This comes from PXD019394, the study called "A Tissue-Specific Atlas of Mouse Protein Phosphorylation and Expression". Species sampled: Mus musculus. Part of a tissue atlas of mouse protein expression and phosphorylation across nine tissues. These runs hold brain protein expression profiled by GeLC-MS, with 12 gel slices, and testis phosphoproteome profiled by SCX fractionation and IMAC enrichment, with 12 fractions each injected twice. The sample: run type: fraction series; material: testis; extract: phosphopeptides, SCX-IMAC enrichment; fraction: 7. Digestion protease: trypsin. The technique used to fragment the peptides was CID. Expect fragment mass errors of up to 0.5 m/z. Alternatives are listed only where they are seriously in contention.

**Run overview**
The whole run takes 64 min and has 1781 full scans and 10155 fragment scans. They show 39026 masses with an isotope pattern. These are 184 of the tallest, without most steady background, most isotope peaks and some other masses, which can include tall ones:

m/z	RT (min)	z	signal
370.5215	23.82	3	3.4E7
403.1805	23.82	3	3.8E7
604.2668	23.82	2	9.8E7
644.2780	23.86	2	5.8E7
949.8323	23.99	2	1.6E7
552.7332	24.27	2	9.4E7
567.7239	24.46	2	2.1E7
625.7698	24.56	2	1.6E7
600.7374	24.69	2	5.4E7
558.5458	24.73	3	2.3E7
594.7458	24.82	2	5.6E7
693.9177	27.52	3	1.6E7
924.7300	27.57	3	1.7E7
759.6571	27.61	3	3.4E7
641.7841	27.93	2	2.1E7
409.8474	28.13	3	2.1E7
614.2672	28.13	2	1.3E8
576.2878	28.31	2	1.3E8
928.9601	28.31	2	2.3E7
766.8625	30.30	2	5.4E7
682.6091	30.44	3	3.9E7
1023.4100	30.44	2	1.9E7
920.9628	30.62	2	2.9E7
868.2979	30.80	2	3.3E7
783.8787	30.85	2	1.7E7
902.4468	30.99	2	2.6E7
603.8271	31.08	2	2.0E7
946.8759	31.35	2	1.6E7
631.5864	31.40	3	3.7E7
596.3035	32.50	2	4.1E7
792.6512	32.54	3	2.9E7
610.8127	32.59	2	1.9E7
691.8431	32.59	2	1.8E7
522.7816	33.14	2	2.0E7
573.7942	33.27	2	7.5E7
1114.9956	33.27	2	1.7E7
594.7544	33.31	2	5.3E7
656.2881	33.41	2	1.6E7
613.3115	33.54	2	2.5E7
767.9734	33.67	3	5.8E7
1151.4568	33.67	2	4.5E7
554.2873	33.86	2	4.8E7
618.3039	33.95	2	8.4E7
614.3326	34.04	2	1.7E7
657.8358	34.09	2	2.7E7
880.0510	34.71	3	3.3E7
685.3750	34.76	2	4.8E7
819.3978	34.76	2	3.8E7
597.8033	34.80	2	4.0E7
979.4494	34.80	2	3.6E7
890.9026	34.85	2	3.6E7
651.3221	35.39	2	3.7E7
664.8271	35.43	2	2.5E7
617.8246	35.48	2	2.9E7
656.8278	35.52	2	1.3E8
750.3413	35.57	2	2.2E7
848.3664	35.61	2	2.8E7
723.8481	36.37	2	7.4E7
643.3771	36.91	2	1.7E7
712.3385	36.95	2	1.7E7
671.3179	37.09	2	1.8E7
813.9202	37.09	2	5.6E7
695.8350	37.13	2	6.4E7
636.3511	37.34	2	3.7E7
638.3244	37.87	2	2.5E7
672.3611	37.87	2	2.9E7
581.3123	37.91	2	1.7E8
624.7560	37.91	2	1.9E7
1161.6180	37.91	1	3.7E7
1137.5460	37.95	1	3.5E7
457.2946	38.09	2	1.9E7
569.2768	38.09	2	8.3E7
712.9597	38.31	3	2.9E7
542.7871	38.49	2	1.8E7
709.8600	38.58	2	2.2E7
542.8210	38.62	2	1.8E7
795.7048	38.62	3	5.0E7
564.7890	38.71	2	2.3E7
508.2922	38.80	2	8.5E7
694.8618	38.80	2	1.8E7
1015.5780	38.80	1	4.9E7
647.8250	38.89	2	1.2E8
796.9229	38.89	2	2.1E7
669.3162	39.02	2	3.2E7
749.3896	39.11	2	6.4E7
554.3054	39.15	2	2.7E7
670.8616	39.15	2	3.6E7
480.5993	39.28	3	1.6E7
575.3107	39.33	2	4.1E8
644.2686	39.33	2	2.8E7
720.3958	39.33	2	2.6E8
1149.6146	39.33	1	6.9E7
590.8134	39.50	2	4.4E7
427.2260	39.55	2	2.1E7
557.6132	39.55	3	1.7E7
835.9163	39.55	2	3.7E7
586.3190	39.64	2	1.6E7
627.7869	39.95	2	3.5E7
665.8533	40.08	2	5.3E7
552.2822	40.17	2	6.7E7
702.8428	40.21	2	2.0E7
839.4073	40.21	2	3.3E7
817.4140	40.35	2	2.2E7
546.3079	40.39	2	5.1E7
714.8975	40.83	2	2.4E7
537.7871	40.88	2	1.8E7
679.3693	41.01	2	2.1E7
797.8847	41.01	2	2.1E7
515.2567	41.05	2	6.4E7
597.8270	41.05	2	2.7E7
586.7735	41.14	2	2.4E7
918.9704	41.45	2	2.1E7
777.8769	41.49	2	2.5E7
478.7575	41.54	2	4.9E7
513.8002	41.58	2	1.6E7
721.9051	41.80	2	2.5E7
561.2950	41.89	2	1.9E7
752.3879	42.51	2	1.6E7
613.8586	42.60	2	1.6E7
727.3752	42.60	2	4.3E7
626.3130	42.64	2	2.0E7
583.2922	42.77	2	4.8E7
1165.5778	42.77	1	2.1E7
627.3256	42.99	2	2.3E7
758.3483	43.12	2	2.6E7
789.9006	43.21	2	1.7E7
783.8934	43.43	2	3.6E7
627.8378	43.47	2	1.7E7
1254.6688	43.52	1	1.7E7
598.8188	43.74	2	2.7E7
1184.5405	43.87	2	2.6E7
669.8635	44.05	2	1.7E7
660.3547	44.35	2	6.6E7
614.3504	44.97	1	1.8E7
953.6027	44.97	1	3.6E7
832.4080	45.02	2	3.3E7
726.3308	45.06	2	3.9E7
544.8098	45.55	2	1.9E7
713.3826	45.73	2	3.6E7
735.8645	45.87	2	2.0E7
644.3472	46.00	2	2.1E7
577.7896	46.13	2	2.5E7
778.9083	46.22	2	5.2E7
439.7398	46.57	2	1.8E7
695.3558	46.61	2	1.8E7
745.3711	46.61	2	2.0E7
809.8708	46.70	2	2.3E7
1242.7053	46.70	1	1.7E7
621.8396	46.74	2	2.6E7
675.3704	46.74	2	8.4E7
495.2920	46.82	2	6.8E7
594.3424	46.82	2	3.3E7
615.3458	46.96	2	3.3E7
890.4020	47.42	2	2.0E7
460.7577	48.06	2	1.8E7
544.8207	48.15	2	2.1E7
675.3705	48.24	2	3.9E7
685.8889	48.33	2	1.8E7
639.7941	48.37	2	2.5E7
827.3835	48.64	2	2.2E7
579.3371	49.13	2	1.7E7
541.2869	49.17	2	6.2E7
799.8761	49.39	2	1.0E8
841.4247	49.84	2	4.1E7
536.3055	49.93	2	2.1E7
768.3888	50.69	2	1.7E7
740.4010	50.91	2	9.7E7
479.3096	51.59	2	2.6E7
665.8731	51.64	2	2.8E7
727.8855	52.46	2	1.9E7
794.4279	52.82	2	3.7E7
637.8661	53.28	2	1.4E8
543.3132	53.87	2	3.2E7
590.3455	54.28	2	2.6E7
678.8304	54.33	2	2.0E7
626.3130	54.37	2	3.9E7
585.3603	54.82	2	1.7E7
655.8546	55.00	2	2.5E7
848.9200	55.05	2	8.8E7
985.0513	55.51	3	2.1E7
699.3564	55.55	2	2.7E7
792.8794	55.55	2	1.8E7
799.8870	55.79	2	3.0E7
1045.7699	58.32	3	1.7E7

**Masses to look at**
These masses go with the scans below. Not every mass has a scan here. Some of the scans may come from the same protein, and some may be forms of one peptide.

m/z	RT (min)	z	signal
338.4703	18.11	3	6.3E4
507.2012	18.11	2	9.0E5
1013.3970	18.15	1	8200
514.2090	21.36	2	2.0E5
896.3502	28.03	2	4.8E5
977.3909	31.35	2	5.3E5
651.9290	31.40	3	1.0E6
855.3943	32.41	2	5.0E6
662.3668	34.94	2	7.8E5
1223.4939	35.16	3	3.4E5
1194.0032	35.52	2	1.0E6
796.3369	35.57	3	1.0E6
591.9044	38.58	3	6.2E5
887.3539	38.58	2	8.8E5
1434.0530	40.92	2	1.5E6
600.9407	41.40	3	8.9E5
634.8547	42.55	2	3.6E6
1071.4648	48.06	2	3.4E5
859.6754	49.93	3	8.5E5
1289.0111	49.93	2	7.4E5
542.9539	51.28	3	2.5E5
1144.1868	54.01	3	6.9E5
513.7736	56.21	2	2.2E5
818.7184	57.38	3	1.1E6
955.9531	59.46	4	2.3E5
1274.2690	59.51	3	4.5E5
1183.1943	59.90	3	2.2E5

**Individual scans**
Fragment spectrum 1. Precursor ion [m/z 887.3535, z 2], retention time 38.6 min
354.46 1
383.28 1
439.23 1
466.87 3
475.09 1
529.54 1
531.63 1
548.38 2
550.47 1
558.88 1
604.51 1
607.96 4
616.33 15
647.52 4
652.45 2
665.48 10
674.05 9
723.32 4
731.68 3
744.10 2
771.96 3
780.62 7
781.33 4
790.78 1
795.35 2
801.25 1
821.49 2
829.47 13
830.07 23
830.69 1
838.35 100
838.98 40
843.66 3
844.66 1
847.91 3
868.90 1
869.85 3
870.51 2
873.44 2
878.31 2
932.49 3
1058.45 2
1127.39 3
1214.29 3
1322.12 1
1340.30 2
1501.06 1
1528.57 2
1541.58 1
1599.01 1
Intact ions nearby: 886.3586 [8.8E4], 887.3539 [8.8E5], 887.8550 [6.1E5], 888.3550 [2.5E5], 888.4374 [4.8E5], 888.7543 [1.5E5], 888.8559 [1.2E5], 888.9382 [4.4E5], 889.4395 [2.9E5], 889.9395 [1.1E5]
Putative peptide: DVDDDS(+79.97)DERVLMER
ID confidence: confident
Marked peaks: 466.87 y7 2+, 607.96 y9 2+, 616.33 y10-H3PO4 2+, 647.52 y5, 665.48 y10 2+, 674.05 y11-H3PO4 2+, 731.68 y12-H3PO4 2+, 744.10 b7-H3PO4, 830.07 y13 2+, 838.35 parent-H3PO4 2+, 932.49 y7, 1127.39 b9, 1214.29 y9

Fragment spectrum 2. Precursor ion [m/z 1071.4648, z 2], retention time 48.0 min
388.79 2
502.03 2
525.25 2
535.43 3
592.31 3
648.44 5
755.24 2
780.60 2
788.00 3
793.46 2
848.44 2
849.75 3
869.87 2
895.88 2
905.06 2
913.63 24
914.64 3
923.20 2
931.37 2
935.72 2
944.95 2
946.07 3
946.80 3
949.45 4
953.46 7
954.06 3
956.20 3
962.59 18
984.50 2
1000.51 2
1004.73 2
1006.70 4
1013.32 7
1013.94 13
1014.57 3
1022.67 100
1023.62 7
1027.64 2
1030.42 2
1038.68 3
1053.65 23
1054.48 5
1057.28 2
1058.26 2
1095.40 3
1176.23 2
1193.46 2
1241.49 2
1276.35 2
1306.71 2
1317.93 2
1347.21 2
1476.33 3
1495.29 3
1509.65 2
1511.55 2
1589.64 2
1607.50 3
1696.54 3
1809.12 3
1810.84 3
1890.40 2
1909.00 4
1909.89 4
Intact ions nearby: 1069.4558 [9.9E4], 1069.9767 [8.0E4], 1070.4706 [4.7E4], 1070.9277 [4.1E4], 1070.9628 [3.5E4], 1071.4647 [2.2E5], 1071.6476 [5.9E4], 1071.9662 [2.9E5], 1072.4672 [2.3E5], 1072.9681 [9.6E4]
Putative peptide: SMPTSQS(+79.97)HGSLTAELWDSK
ID confidence: doubtful
Lower-ranked matches: SMPTSQSHGS(+79.97)LTAELWDSK - doubtful; SMPTS(+79.97)QSHGSLTAELWDSK - doubtful; SMPT(+79.97)SQSHGSLTAELWDSK - doubtful
Positional isomers that this scan does not fully resolve.
Marked peaks (best match): 535.43 y4, 648.44 y5, 905.06 y16-H2O 2+, 913.63 y17-H3PO4 2+, 962.59 y17 2+, 1022.67 parent-H3PO4 2+, 1095.40 b11-H3PO4, 1193.46 b11, 1509.65 b15-H3PO4, 1810.84 b17-H3PO4, 1909.00 b17, 1909.89 b17 isotope

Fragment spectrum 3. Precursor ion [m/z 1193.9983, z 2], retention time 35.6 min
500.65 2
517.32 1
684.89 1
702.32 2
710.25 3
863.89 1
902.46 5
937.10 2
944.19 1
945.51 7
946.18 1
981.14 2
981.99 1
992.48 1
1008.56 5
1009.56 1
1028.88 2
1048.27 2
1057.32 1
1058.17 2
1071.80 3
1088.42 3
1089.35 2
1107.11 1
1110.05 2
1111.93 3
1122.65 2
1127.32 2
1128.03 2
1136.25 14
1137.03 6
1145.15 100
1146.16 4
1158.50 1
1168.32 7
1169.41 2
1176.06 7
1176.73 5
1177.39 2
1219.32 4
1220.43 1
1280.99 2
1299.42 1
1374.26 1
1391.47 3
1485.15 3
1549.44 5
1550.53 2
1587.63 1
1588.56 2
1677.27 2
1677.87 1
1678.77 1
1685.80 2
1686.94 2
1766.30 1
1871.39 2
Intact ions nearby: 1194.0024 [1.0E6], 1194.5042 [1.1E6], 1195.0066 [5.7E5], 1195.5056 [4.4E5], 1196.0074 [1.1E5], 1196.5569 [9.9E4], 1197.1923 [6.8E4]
Putative peptide: SWGS(+79.97)PDKGTGDMSVAEGQQGQGK
ID confidence: confident
Marked peaks: 702.32 y7, 710.25 b6, 902.46 y9, 945.51 y19 2+, 1008.56 y21-H3PO4 2+, 1071.80 b22-H3PO4 2+, 1088.42 y11, 1089.35 y11 isotope, 1145.15 parent-H3PO4 2+, 1168.32 b11, 1169.41 b11 isotope, 1219.32 y12, 1220.43 y12 isotope, 1391.47 y14, 1549.44 y16, 1550.53 y16 isotope, 1587.63 b16-H3PO4

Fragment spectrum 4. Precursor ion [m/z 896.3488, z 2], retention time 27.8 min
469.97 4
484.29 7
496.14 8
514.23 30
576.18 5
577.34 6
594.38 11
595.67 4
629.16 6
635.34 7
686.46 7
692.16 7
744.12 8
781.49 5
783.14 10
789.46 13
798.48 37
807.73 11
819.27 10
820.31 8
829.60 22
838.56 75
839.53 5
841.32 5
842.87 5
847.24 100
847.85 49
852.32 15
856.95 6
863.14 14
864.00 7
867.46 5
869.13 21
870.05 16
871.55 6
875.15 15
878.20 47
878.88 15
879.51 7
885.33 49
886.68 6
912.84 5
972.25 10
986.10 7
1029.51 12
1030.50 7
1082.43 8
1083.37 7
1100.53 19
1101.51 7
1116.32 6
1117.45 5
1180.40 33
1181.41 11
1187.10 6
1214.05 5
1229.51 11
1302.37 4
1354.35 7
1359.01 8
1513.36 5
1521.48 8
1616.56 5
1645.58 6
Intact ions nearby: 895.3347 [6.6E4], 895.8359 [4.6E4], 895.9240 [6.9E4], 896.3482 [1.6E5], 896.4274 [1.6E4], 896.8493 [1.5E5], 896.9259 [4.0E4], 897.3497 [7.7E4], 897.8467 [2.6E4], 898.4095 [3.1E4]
Putative peptide: RNSSS(+79.97)PPS(+79.97)PSSMNQR
ID confidence: tentative
Lower-ranked matches: RNS(+79.97)SS(+79.97)PPSPSSMNQR - doubtful; RNSS(+79.97)S(+79.97)PPSPSSMNQR - doubtful; RNS(+79.97)SSPPS(+79.97)PSSMNQR - doubtful
Positional isomers that this scan does not fully resolve.
Marked peaks (best match): 514.23 b5-H3PO4, 594.38 b5-H2O, 635.34 y5, 692.16 b6-NH3, 789.46 b7-NH3, 819.27 y7, 847.24 parent-H3PO4 2+, 875.15 b8-H3PO4, 972.25 b9-H3PO4, 1082.43 y10-H3PO4, 1180.40 y10, 1181.41 y10 isotope, 1521.48 y13

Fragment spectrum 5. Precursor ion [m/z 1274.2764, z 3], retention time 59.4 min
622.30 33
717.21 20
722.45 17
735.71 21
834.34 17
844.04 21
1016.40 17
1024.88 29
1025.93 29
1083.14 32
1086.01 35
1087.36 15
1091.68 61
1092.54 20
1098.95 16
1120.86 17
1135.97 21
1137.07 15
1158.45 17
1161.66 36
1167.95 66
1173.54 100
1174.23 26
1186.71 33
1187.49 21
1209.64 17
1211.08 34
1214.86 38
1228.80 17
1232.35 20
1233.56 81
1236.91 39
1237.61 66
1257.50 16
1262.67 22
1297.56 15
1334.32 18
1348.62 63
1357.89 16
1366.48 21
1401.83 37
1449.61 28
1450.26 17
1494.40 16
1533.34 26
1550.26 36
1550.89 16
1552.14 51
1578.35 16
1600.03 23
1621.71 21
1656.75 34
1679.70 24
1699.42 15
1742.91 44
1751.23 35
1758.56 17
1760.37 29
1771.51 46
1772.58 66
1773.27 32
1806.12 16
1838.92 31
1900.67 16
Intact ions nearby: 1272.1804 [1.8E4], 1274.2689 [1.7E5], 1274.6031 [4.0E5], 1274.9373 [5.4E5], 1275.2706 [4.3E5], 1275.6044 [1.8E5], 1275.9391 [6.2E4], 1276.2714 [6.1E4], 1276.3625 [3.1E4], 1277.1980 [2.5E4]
Putative peptide: (+42.01)-MEPQEVTQSSLLRDDEIKESDDAAAWIVSQEMK
ID confidence: fairly confident
Marked peaks: 622.30 y5, 722.45 y19 3+, 834.34 y7, 1083.14 y19 2+, 1091.68 y9, 1092.54 y9 isotope, 1135.97 b19 2+, 1173.54 y31 3+, 1209.64 y21-H2O 2+, 1233.56 y11, 1236.91 b21 2+, 1348.62 y12, 1494.40 b26 2+, 1533.34 y27 2+, 1550.89 b27 2+, 1656.75 b14, 1679.70 y15, 1772.58 b31 2+

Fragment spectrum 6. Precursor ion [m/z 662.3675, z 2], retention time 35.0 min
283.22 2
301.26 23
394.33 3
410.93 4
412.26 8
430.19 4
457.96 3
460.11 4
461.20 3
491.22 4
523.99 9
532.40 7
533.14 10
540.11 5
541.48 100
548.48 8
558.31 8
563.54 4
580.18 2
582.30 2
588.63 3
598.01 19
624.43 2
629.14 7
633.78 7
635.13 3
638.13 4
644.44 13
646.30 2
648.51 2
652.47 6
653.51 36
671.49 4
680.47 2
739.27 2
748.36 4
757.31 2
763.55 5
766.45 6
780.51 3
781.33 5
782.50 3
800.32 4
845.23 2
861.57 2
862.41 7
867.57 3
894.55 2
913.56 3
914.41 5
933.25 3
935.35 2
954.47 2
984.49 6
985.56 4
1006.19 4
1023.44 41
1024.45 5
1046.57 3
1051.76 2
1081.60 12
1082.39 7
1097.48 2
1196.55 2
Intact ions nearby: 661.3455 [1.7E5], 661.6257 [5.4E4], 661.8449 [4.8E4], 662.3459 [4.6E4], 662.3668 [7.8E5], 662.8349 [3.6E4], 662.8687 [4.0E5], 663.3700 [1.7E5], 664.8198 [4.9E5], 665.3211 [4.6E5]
Putative peptide: (+42.01)-SLPANQIKEPGK
ID confidence: confident
Marked peaks: 283.22 y3-H2O, 301.26 y3, 412.26 y4-H2O, 430.19 y4, 541.48 y10 2+, 558.31 y5, 598.01 y11 2+, 653.51 parent-H2O 2+, 671.49 y6, 748.36 b7-H2O, 766.45 b7, 894.55 b8, 913.56 y8, 984.49 y9, 985.56 y9 isotope, 1023.44 b9, 1024.45 b9 isotope, 1081.60 y10

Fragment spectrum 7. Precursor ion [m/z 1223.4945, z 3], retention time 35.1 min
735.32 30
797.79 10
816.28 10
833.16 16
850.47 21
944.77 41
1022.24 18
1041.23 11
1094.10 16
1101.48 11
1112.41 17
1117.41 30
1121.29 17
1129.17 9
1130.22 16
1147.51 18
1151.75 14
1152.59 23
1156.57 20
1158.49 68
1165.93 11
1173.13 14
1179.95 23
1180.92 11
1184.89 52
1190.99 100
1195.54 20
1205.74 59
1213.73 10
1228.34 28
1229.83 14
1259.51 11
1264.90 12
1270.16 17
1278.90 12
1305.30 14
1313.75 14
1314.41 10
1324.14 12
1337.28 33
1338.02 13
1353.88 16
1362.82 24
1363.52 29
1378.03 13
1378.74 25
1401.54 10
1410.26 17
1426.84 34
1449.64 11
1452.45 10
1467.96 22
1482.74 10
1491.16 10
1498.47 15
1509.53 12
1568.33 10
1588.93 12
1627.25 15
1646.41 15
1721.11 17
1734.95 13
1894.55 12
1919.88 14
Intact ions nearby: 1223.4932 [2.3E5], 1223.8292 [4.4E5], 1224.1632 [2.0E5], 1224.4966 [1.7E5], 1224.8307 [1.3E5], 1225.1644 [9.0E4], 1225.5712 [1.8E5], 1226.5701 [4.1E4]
Putative peptide: LSESSALKQPATPTAAES(+79.97)S(+79.97)EGEGEEGDDGGETESR
ID confidence: fairly confident
Marked peaks: 735.32 y7, 816.28 b8, 850.47 y8, 944.77 y18-H3PO4 2+, 1022.24 y10, 1094.10 y20 2+, 1112.41 b11, 1117.41 b22-H3PO4 2+, 1129.17 y21 2+, 1190.99 parent-H3PO4 3+, 1213.73 b12, 1228.34 y23 2+, 1229.83 y24-H3PO4 2+, 1259.51 b24 2+, 1278.90 y24 2+, 1314.41 y25 2+, 1324.14 b25 2+, 1337.28 y13, 1362.82 y26 2+, 1378.03 y27-H3PO4 2+, 1410.26 b27 2+, 1426.84 y27 2+, 1467.96 b28 2+, 1482.74 b15, 1491.16 y28 2+, 1588.93 b31 2+, 1734.95 y33 2+

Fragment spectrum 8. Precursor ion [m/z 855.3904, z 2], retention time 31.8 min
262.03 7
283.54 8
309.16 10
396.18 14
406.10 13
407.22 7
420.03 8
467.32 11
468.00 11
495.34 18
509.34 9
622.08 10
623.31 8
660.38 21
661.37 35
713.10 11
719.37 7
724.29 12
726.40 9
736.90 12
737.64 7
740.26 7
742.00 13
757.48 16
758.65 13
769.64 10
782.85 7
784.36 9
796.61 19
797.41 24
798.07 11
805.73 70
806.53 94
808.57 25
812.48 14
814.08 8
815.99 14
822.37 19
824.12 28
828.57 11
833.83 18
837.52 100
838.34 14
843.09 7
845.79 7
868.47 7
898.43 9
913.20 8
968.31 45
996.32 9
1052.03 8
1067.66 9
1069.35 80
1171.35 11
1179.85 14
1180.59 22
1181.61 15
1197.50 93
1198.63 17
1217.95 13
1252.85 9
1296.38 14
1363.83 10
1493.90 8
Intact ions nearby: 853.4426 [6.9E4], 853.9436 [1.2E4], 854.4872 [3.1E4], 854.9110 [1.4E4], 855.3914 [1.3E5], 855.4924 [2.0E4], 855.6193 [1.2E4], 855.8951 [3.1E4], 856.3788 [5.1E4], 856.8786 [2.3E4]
Putative peptide: EGNLVQTC(+57.02)ADTTSASR
ID confidence: confident
Marked peaks: 262.03 y2, 396.18 b4-H2O, 420.03 y4, 495.34 b5-H2O, 622.08 y6, 719.37 y7-H2O, 724.29 b7-H2O, 968.31 y9, 1069.35 y10, 1171.35 b11-H2O, 1197.50 y11, 1198.63 y11 isotope, 1296.38 y12

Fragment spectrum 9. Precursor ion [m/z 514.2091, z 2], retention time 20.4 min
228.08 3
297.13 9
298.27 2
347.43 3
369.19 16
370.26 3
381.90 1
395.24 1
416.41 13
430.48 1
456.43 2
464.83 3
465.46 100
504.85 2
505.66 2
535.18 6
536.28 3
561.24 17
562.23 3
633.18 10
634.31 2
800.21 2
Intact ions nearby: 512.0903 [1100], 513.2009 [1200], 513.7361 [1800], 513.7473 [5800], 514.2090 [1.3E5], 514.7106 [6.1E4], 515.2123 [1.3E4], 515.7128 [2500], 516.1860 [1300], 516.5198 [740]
Putative peptide: RAS(+79.97)PS(+79.97)PPR
ID confidence: confident
Marked peaks: 228.08 b2, 297.13 b3-H3PO4, 369.19 y3, 370.26 y3 isotope, 465.46 parent-H3PO4 2+, 535.18 y5-H3PO4, 561.24 b5-H3PO4, 562.23 b5-H3PO4 isotope, 633.18 y5, 634.31 y5 isotope, 800.21 y6

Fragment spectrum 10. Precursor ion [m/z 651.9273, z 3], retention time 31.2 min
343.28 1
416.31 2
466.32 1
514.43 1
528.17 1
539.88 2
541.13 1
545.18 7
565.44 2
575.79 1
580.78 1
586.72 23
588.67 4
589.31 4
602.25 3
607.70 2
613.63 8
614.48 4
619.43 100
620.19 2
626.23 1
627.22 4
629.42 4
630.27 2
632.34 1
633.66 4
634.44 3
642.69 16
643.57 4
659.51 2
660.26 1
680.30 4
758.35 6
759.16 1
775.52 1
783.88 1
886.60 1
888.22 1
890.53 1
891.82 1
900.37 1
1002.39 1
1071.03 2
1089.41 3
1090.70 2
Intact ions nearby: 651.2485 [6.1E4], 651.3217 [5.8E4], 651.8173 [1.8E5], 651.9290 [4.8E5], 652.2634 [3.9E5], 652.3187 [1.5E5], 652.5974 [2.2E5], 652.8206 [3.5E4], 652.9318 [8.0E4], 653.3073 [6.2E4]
Putative peptide: NGPRDAS(+79.97)PPGS(+79.97)EPEIDR
ID confidence: confident
Marked peaks: 588.67 y10 2+, 619.43 parent-H3PO4 3+, 629.42 y5, 630.27 y5 isotope, 680.30 b7-H3PO4, 758.35 y6, 759.16 y6 isotope

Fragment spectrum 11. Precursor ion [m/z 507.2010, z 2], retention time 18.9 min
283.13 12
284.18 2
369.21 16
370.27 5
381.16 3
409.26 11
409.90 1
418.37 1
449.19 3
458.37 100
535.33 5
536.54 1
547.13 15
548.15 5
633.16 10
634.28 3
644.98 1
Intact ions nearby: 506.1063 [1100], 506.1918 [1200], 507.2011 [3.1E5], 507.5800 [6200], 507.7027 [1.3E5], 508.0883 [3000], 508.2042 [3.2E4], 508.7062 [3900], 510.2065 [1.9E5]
Putative peptide: RGS(+79.97)PS(+79.97)PPR
ID confidence: fairly confident
Marked peaks: 283.13 b3-H3PO4, 369.21 y3, 370.27 y3 isotope, 381.16 b3, 458.37 parent-H3PO4 2+, 535.33 y5-H3PO4, 547.13 b5-H3PO4, 548.15 b5-H3PO4 isotope, 633.16 y5, 634.28 y5 isotope

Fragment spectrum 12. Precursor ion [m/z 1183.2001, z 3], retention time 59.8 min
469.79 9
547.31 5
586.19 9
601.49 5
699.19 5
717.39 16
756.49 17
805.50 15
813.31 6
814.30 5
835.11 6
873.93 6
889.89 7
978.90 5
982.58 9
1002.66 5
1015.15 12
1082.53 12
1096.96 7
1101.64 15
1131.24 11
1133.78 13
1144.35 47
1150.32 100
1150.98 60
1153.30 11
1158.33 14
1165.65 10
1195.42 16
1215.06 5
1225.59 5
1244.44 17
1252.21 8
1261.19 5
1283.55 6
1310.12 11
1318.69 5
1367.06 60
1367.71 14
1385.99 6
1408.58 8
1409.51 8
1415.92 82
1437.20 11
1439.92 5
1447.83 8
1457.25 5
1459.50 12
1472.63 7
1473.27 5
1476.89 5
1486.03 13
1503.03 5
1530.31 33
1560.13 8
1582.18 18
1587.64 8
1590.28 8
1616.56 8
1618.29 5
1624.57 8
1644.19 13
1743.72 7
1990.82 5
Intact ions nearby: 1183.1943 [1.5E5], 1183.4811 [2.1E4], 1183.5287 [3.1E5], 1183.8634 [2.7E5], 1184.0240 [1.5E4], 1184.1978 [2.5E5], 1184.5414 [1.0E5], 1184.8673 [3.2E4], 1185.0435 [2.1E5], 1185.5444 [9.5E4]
Putative peptide: LFIDDLPDLEDAEGT(+79.97)DVS(+79.97)VEDQIKETDIPR
ID confidence: fairly confident
Lower-ranked matches: LFIDDLPDLEDAEGT(+79.97)DVSVEDQIKET(+79.97)DIPR - doubtful
Positional isomers that this scan does not fully resolve.
Marked peaks (best match): 586.19 b5-H2O, 601.49 y5, 717.39 b6, 756.49 y13-H3PO4 2+, 805.50 y13 2+, 873.93 y22 3+, 982.58 y17-H3PO4 2+ or y25 3+, 1082.53 y9-NH3 or y19-H3PO4 2+, 1131.24 y19 2+, 1150.32 parent-H3PO4 3+, 1158.33 b20-H2O 2+, 1244.44 y21-H2O 2+, 1261.19 y22-H3PO4 2+, 1310.12 y22 2+, 1318.69 y23-H3PO4 2+, 1367.71 y23 2+, 1415.92 y24 2+, 1472.63 y25 2+, 1530.31 y26 2+, 1582.18 b27 2+, 1587.64 y27 2+, 1644.19 y28 2+

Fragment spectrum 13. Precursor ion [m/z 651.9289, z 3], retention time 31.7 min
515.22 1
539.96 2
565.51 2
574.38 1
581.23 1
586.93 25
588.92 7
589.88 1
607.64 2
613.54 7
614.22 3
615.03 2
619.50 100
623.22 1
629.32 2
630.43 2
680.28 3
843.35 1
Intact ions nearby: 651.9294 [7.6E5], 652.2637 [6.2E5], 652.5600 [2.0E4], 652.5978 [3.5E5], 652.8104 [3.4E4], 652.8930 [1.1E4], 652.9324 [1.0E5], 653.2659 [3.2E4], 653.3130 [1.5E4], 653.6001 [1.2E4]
Putative peptide: NGPRDAS(+79.97)PPGS(+79.97)EPEIDR
ID confidence: fairly confident
Marked peaks: 588.92 y10 2+, 619.50 parent-H3PO4 3+, 680.28 b7-H3PO4

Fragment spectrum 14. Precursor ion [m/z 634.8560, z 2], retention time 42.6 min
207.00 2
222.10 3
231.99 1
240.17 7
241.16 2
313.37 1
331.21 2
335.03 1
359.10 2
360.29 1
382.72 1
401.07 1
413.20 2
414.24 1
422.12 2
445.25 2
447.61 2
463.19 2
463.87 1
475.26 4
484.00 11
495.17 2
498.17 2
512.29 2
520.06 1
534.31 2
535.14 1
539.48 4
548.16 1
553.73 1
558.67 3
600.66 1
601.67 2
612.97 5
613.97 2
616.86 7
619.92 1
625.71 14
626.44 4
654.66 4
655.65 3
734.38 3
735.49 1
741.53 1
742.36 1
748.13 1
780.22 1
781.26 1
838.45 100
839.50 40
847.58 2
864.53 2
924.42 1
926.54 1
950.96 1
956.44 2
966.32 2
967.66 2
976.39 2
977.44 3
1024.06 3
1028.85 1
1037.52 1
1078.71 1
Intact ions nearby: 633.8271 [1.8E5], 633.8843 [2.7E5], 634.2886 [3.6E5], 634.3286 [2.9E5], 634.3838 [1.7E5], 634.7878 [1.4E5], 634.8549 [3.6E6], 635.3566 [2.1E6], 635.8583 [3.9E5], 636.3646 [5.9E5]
Putative peptide: no reliable match

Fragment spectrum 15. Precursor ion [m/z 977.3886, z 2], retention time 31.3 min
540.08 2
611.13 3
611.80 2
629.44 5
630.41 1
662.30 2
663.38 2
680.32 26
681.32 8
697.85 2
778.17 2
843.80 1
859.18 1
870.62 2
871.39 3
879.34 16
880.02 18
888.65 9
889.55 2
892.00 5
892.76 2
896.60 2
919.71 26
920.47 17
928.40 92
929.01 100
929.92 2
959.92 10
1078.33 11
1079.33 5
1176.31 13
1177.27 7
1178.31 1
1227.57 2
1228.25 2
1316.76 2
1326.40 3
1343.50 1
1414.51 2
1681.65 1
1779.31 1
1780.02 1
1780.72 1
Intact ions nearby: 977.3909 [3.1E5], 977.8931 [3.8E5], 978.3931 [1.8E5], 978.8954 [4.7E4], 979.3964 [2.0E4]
Putative peptide: NGPRDAS(+79.97)PPGS(+79.97)EPEIDR
ID confidence: confident
Marked peaks: 629.44 y5, 630.41 y5 isotope, 680.32 b7-H3PO4, 681.32 b7-H3PO4 isotope, 778.17 b7, 871.39 y16-H3PO4 2+, 892.00 y15 2+, 928.40 parent-H3PO4 2+, 1078.33 y10-H3PO4, 1176.31 y10, 1177.27 y10 isotope, 1227.57 b12-H3PO4, 1326.40 y11-NH3, 1414.51 y12, 1681.65 b16-H3PO4

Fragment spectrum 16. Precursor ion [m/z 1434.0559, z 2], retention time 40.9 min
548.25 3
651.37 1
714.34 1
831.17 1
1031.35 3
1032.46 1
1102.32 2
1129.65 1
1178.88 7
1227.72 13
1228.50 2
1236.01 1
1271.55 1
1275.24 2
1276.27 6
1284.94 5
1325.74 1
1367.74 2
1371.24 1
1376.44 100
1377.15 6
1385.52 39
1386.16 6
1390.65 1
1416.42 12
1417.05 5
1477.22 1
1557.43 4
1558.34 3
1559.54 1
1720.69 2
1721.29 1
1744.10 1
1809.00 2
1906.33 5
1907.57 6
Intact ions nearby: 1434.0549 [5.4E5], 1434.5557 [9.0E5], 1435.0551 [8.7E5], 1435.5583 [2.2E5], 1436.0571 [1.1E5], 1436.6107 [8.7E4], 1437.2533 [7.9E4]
Putative peptide: EGINPGYDDYADS(+79.97)DEDQHDAYLER
ID confidence: leaning
Lower-ranked matches: EGINPGYDDY(+79.97)ADSDEDQHDAYLER - doubtful
Positional isomers that this scan does not fully resolve.
Marked peaks (best match): 1031.35 y8, 1032.46 y8 isotope, 1227.72 y20 2+, 1284.94 y21 2+, 1385.52 parent-H3PO4 2+, 1557.43 y12, 1558.34 y12 isotope, 1906.33 y15

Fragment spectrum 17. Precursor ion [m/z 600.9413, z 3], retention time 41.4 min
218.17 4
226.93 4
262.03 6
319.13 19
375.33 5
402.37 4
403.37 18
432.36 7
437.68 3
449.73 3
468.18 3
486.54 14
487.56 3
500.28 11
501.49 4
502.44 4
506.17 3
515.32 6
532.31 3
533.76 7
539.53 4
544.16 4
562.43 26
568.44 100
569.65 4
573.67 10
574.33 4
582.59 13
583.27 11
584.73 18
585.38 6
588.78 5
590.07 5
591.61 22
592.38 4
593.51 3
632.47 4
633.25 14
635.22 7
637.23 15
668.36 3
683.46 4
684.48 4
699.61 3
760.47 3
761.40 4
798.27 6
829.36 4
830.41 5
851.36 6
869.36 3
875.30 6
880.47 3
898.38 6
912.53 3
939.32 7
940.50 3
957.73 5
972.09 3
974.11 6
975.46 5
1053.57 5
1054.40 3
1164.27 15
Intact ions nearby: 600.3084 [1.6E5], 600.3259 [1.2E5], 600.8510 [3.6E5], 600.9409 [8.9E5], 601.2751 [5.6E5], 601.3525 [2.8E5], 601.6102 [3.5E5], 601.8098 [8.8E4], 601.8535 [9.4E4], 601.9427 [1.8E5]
Putative peptide: RIDFTPVS(+79.97)PAPS(+79.97)PTR
ID confidence: leaning
Lower-ranked matches: RIDFTPVS(+79.97)PAPSPT(+79.97)R - doubtful
Positional isomers that this scan does not fully resolve.
Marked peaks (best match): 319.13 y5 2+, 403.37 y7 2+, 437.68 y8-H3PO4 2+, 449.73 b8-H3PO4 2+, 486.54 y8 2+, 532.31 b4, 533.76 b10-H3PO4 2+, 568.44 parent-H3PO4 3+, 573.67 b10-H2O 2+, 583.27 b10 2+, 584.73 y10 2+, 633.25 b5, 635.22 y11 2+, 637.23 y5, 829.36 b7, 898.38 b8-H3PO4, 1164.27 b10

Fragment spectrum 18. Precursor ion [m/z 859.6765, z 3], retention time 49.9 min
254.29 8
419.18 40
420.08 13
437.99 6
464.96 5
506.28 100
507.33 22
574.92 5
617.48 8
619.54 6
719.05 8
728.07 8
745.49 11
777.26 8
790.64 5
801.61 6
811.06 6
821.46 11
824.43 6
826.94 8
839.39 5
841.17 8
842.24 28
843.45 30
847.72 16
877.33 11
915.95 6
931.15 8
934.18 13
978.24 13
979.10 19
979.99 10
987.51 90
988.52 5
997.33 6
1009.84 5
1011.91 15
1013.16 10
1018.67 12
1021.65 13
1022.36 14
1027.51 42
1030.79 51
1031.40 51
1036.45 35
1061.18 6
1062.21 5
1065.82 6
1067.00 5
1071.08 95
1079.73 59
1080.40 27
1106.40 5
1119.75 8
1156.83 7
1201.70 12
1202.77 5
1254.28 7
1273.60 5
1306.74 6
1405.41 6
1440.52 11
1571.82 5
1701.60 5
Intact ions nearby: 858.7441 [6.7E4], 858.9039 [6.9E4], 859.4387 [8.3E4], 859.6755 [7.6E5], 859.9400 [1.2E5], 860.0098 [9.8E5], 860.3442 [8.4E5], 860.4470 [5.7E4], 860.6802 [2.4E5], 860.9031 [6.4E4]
Putative peptide: HS(+79.97)SYPAGTEEDEGMEEELSPFR
ID confidence: tentative
Lower-ranked matches: HSS(+79.97)YPAGTEEDEGMEEELSPFR - doubtful
Positional isomers that this scan does not fully resolve.
Marked peaks (best match): 419.18 y3, 420.08 y3 isotope, 506.28 y4, 507.33 y4 isotope, 619.54 y5, 777.26 b14-H2O 2+, 842.24 b15-H2O 2+ or b15-NH3 2+, 877.33 y7, 931.15 b17-H3PO4 2+, 987.51 b18-H3PO4 2+, 1011.91 y18 2+, 1027.51 b18-H2O 2+, 1031.40 b19-H3PO4 2+, 1036.45 b18 2+, 1071.08 b19-H2O 2+, 1079.73 b20-H3PO4 2+ or b19 2+, 1201.70 b21 2+, 1254.28 b11, 1440.52 b13

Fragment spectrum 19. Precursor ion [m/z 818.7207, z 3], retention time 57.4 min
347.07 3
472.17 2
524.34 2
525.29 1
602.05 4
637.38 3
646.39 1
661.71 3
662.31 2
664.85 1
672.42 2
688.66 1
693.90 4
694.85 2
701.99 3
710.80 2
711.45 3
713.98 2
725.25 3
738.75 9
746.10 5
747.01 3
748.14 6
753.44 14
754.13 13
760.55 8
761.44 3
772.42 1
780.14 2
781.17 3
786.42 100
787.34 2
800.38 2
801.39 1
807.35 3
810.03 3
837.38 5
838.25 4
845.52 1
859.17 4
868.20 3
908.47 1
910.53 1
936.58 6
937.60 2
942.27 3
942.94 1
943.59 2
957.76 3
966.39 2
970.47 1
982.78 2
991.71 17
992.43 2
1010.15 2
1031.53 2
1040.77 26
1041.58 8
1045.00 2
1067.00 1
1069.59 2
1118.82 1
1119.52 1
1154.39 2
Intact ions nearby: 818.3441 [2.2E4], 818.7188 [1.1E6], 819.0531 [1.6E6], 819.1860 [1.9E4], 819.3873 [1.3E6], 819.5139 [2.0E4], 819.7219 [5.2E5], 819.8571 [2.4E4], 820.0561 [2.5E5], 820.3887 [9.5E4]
Putative peptide: AFGVPVRTY(+79.97)T(+79.97)HEVVTLWYR
ID confidence: tentative
Lower-ranked matches: AFGVPVRT(+79.97)YT(+79.97)HEVVTLWYR - tentative; AFGVPVRT(+79.97)Y(+79.97)THEVVTLWYR - doubtful
Positional isomers that this scan does not fully resolve.
Marked peaks (best match): 472.17 b5, 524.34 y3, 602.05 y9 2+, 637.38 y4, 738.75 y5, 760.55 b13-H3PO4 2+, 786.42 parent-H3PO4 3+, 810.03 b14-H3PO4 2+, 837.38 y6, 859.17 b14 2+, 936.58 y7, 937.60 y7 isotope, 991.71 y15-H3PO4 2+, 1010.15 b17-H3PO4 2+, 1040.77 y15 2+, 1069.59 y17-H3PO4 2+

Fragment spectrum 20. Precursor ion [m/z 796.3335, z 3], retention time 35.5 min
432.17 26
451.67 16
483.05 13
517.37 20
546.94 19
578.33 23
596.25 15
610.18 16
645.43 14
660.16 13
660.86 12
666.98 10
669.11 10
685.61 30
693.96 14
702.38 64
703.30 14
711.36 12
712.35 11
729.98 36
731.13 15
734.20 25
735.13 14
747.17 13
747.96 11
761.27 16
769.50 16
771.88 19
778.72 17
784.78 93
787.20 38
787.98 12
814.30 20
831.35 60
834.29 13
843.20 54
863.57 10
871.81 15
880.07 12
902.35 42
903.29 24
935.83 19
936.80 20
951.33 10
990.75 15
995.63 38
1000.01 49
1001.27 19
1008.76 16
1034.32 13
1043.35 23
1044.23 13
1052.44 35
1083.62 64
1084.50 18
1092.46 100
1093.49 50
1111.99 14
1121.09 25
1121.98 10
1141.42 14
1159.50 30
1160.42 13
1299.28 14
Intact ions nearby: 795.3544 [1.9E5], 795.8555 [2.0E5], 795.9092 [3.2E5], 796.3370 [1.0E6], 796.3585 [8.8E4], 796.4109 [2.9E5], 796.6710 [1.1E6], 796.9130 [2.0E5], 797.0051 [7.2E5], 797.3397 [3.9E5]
Putative peptide: SWGS(+79.97)PDKGTGDMSVAEGQQGQGK
ID confidence: leaning
Lower-ranked matches: S(+79.97)WGSPDKGTGDMSVAEGQQGQGK - doubtful; SWGSPDKGT(+79.97)GDMSVAEGQQGQGK - doubtful
Positional isomers that this scan does not fully resolve.
Marked peaks (best match): 517.37 y5, 610.18 y12 2+, 645.43 y6, 693.96 b13 2+, 702.38 y7, 703.30 y7 isotope, 729.98 b15-H3PO4 2+, 747.17 y15 2+, 778.72 b15 2+, 831.35 y8, 843.20 b16 2+, 871.81 b17 2+, 902.35 y9, 903.29 y9 isotope, 935.83 b18 2+, 1000.01 b19 2+, 1043.35 b21-H3PO4 2+, 1083.62 b21-H2O 2+, 1092.46 b21 2+, 1121.09 b22 2+, 1299.28 b12

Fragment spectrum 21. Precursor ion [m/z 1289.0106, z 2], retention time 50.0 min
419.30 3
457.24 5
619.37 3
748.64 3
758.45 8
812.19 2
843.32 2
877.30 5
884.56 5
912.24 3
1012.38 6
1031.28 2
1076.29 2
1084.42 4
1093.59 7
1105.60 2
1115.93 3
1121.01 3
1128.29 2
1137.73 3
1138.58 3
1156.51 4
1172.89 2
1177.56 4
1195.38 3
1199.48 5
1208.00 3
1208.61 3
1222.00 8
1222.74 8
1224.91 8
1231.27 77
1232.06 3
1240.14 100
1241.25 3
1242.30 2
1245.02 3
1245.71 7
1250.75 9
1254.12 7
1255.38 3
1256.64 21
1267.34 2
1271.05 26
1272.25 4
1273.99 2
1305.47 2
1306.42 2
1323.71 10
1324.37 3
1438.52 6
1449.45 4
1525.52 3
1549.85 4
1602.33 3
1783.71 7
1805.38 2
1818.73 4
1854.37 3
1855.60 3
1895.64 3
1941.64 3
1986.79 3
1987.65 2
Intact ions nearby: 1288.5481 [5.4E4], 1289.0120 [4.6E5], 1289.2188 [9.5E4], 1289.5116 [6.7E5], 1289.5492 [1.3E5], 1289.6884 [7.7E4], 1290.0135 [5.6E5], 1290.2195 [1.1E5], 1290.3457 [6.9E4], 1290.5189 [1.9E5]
Putative peptide: HS(+79.97)SYPAGTEEDEGMEEELSPFR
ID confidence: tentative
Lower-ranked matches: HSS(+79.97)YPAGTEEDEGMEEELSPFR - tentative; HSSYPAGT(+79.97)EEDEGMEEELSPFR - doubtful
Positional isomers that this scan does not fully resolve.
Marked peaks (best match): 419.30 y3, 457.24 b4-H3PO4, 619.37 y5, 877.30 y7, 912.24 b9-H3PO4, 1093.59 y19 2+, 1156.51 b11-H3PO4, 1177.56 y10-NH3, 1240.14 parent-H3PO4 2+, 1305.47 y11-H2O, 1306.42 y11-NH3, 1323.71 y11, 1438.52 y12, 1602.33 b15-H3PO4

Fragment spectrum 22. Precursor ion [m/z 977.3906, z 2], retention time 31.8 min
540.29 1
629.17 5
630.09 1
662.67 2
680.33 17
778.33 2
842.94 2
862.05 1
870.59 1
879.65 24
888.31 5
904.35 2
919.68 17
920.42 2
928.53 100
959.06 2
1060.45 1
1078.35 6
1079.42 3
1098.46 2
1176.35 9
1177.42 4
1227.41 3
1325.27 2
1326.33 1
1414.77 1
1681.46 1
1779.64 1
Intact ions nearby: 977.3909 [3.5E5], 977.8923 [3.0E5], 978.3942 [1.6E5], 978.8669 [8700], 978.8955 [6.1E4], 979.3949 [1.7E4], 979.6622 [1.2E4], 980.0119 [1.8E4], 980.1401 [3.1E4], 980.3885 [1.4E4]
Putative peptide: NGPRDAS(+79.97)PPGS(+79.97)EPEIDR
ID confidence: confident
Marked peaks: 629.17 y5, 630.09 y5 isotope, 680.33 b7-H3PO4, 920.42 y16 2+, 928.53 parent-H3PO4 2+, 1078.35 y10-H3PO4, 1098.46 b11-H3PO4, 1176.35 y10, 1177.42 y10 isotope, 1227.41 b12-H3PO4, 1779.64 b16

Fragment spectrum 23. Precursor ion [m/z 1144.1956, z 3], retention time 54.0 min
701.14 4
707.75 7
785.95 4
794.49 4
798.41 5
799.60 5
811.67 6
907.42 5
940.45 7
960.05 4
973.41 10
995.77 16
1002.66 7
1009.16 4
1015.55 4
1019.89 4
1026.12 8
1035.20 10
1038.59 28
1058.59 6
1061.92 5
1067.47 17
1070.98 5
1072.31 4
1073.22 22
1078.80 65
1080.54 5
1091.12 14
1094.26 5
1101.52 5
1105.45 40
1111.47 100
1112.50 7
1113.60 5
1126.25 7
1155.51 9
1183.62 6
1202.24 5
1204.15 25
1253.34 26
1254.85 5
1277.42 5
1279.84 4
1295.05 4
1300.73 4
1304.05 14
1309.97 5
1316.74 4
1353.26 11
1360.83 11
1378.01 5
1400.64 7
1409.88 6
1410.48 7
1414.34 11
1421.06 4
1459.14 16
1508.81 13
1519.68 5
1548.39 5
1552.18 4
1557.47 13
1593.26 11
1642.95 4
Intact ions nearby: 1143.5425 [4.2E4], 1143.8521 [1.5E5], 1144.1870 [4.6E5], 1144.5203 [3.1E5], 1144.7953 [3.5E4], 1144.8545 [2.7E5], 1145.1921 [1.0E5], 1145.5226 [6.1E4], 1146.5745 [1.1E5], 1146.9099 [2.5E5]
Putative peptide: SAASPVVISIPERAS(+79.97)ESSS(+79.97)EEKDDYEIFVK selected as M+1
ID confidence: doubtful
Lower-ranked matches: SAASPVVISIPERASES(+79.97)SS(+79.97)EEKDDYEIFVK selected as M+1 - doubtful; SAASPVVISIPERAS(+79.97)ESS(+79.97)SEEKDDYEIFVK selected as M+1 - doubtful; SAASPVVISIPERASES(+79.97)S(+79.97)SEEKDDYEIFVK selected as M+1 - doubtful
Positional isomers that this scan does not fully resolve.
Marked peaks (best match): 785.95 y13-H3PO4 2+, 794.49 b9-H2O, 798.41 y6, 973.41 y24 3+, 1038.59 y26 3+, 1067.47 y27 3+, 1073.22 b20 2+, 1091.12 y18-H3PO4 2+ or y28 3+, 1111.47 parent-H3PO4 3+, 1155.51 y19-H3PO4 2+, 1204.15 y20-H3PO4 2+, 1253.34 y20 2+, 1304.05 y22-H3PO4 2+, 1316.74 b24 2+, 1353.26 y22 2+, 1360.83 b14-H2O or y23-H3PO4 2+, 1459.14 y24 2+, 1508.81 y25 2+, 1557.47 y26 2+

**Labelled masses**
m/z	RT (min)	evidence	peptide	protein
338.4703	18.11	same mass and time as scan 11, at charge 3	RGS(+79.97)PS(+79.97)PPR	Znf318
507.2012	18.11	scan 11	RGS(+79.97)PS(+79.97)PPR	Znf318
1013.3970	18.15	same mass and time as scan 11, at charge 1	RGS(+79.97)PS(+79.97)PPR	Znf318
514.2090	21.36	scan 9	RAS(+79.97)PS(+79.97)PPR	Znf318
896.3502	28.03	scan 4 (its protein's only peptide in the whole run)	RNSSS(+79.97)PPS(+79.97)PSSMNQR (site uncertain)	Irf2bp2 (rests on one peptide)
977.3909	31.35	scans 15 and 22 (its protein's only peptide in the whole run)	NGPRDAS(+79.97)PPGS(+79.97)EPEIDR	Ott (rests on one peptide)
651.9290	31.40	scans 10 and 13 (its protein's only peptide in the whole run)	NGPRDAS(+79.97)PPGS(+79.97)EPEIDR	Ott (rests on one peptide)
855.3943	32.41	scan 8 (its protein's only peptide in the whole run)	EGNLVQTC(+57.02)ADTTSASR	Atrip (rests on one peptide)
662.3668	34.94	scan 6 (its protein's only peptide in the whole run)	(+42.01)-SLPANQIKEPGK	Kctd14 (rests on one peptide)
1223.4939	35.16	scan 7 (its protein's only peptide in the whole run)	LSESSALKQPATPTAAES(+79.97)S(+79.97)EGEGEEGDDGGETESR	Wrnip1 (rests on one peptide)
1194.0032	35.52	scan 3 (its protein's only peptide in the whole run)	SWGS(+79.97)PDKGTGDMSVAEGQQGQGK	Pnma5 (rests on one peptide)
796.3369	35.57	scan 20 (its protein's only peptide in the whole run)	SWGS(+79.97)PDKGTGDMSVAEGQQGQGK (site uncertain)	Pnma5 (rests on one peptide)
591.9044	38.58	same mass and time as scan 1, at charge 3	DVDDDS(+79.97)DERVLMER	Abcf1
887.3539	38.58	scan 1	DVDDDS(+79.97)DERVLMER	Abcf1
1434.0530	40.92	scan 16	EGINPGYDDYADS(+79.97)DEDQHDAYLER (site uncertain)	Ssrp1
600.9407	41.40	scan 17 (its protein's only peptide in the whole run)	RIDFTPVS(+79.97)PAPS(+79.97)PTR (site uncertain)	Pabir2 (rests on one peptide)
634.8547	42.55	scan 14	not assigned	-
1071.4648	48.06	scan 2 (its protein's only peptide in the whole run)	SMPTSQS(+79.97)HGSLTAELWDSK (site uncertain)	Prrc2c (rests on one peptide)
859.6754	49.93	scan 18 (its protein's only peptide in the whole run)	HS(+79.97)SYPAGTEEDEGMEEELSPFR (site uncertain)	Bad (rests on one peptide)
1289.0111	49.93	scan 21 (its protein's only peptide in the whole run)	HS(+79.97)SYPAGTEEDEGMEEELSPFR (site uncertain)	Bad (rests on one peptide)
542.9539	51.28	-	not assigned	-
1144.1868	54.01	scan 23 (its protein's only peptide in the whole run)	SAASPVVISIPERAS(+79.97)ESSS(+79.97)EEKDDYEIFVK selected as M+1 (site uncertain)	Son (rests on one peptide)
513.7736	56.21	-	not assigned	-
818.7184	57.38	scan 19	AFGVPVRTY(+79.97)T(+79.97)HEVVTLWYR (site uncertain)	Cdk2
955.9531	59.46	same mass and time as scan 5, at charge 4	(+42.01)-MEPQEVTQSSLLRDDEIKESDDAAAWIVSQEMK	Rhox8
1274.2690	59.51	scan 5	(+42.01)-MEPQEVTQSSLLRDDEIKESDDAAAWIVSQEMK	Rhox8
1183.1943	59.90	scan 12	LFIDDLPDLEDAEGT(+79.97)DVS(+79.97)VEDQIKETDIPR (site uncertain)	Dnaaf1

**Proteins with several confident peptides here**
- Scans 9 and 11: 2 peptides of Zinc finger protein 318 (Znf318, Q99PP2). These scans cover residues 77-84 and 97-104 of its 2237 residues.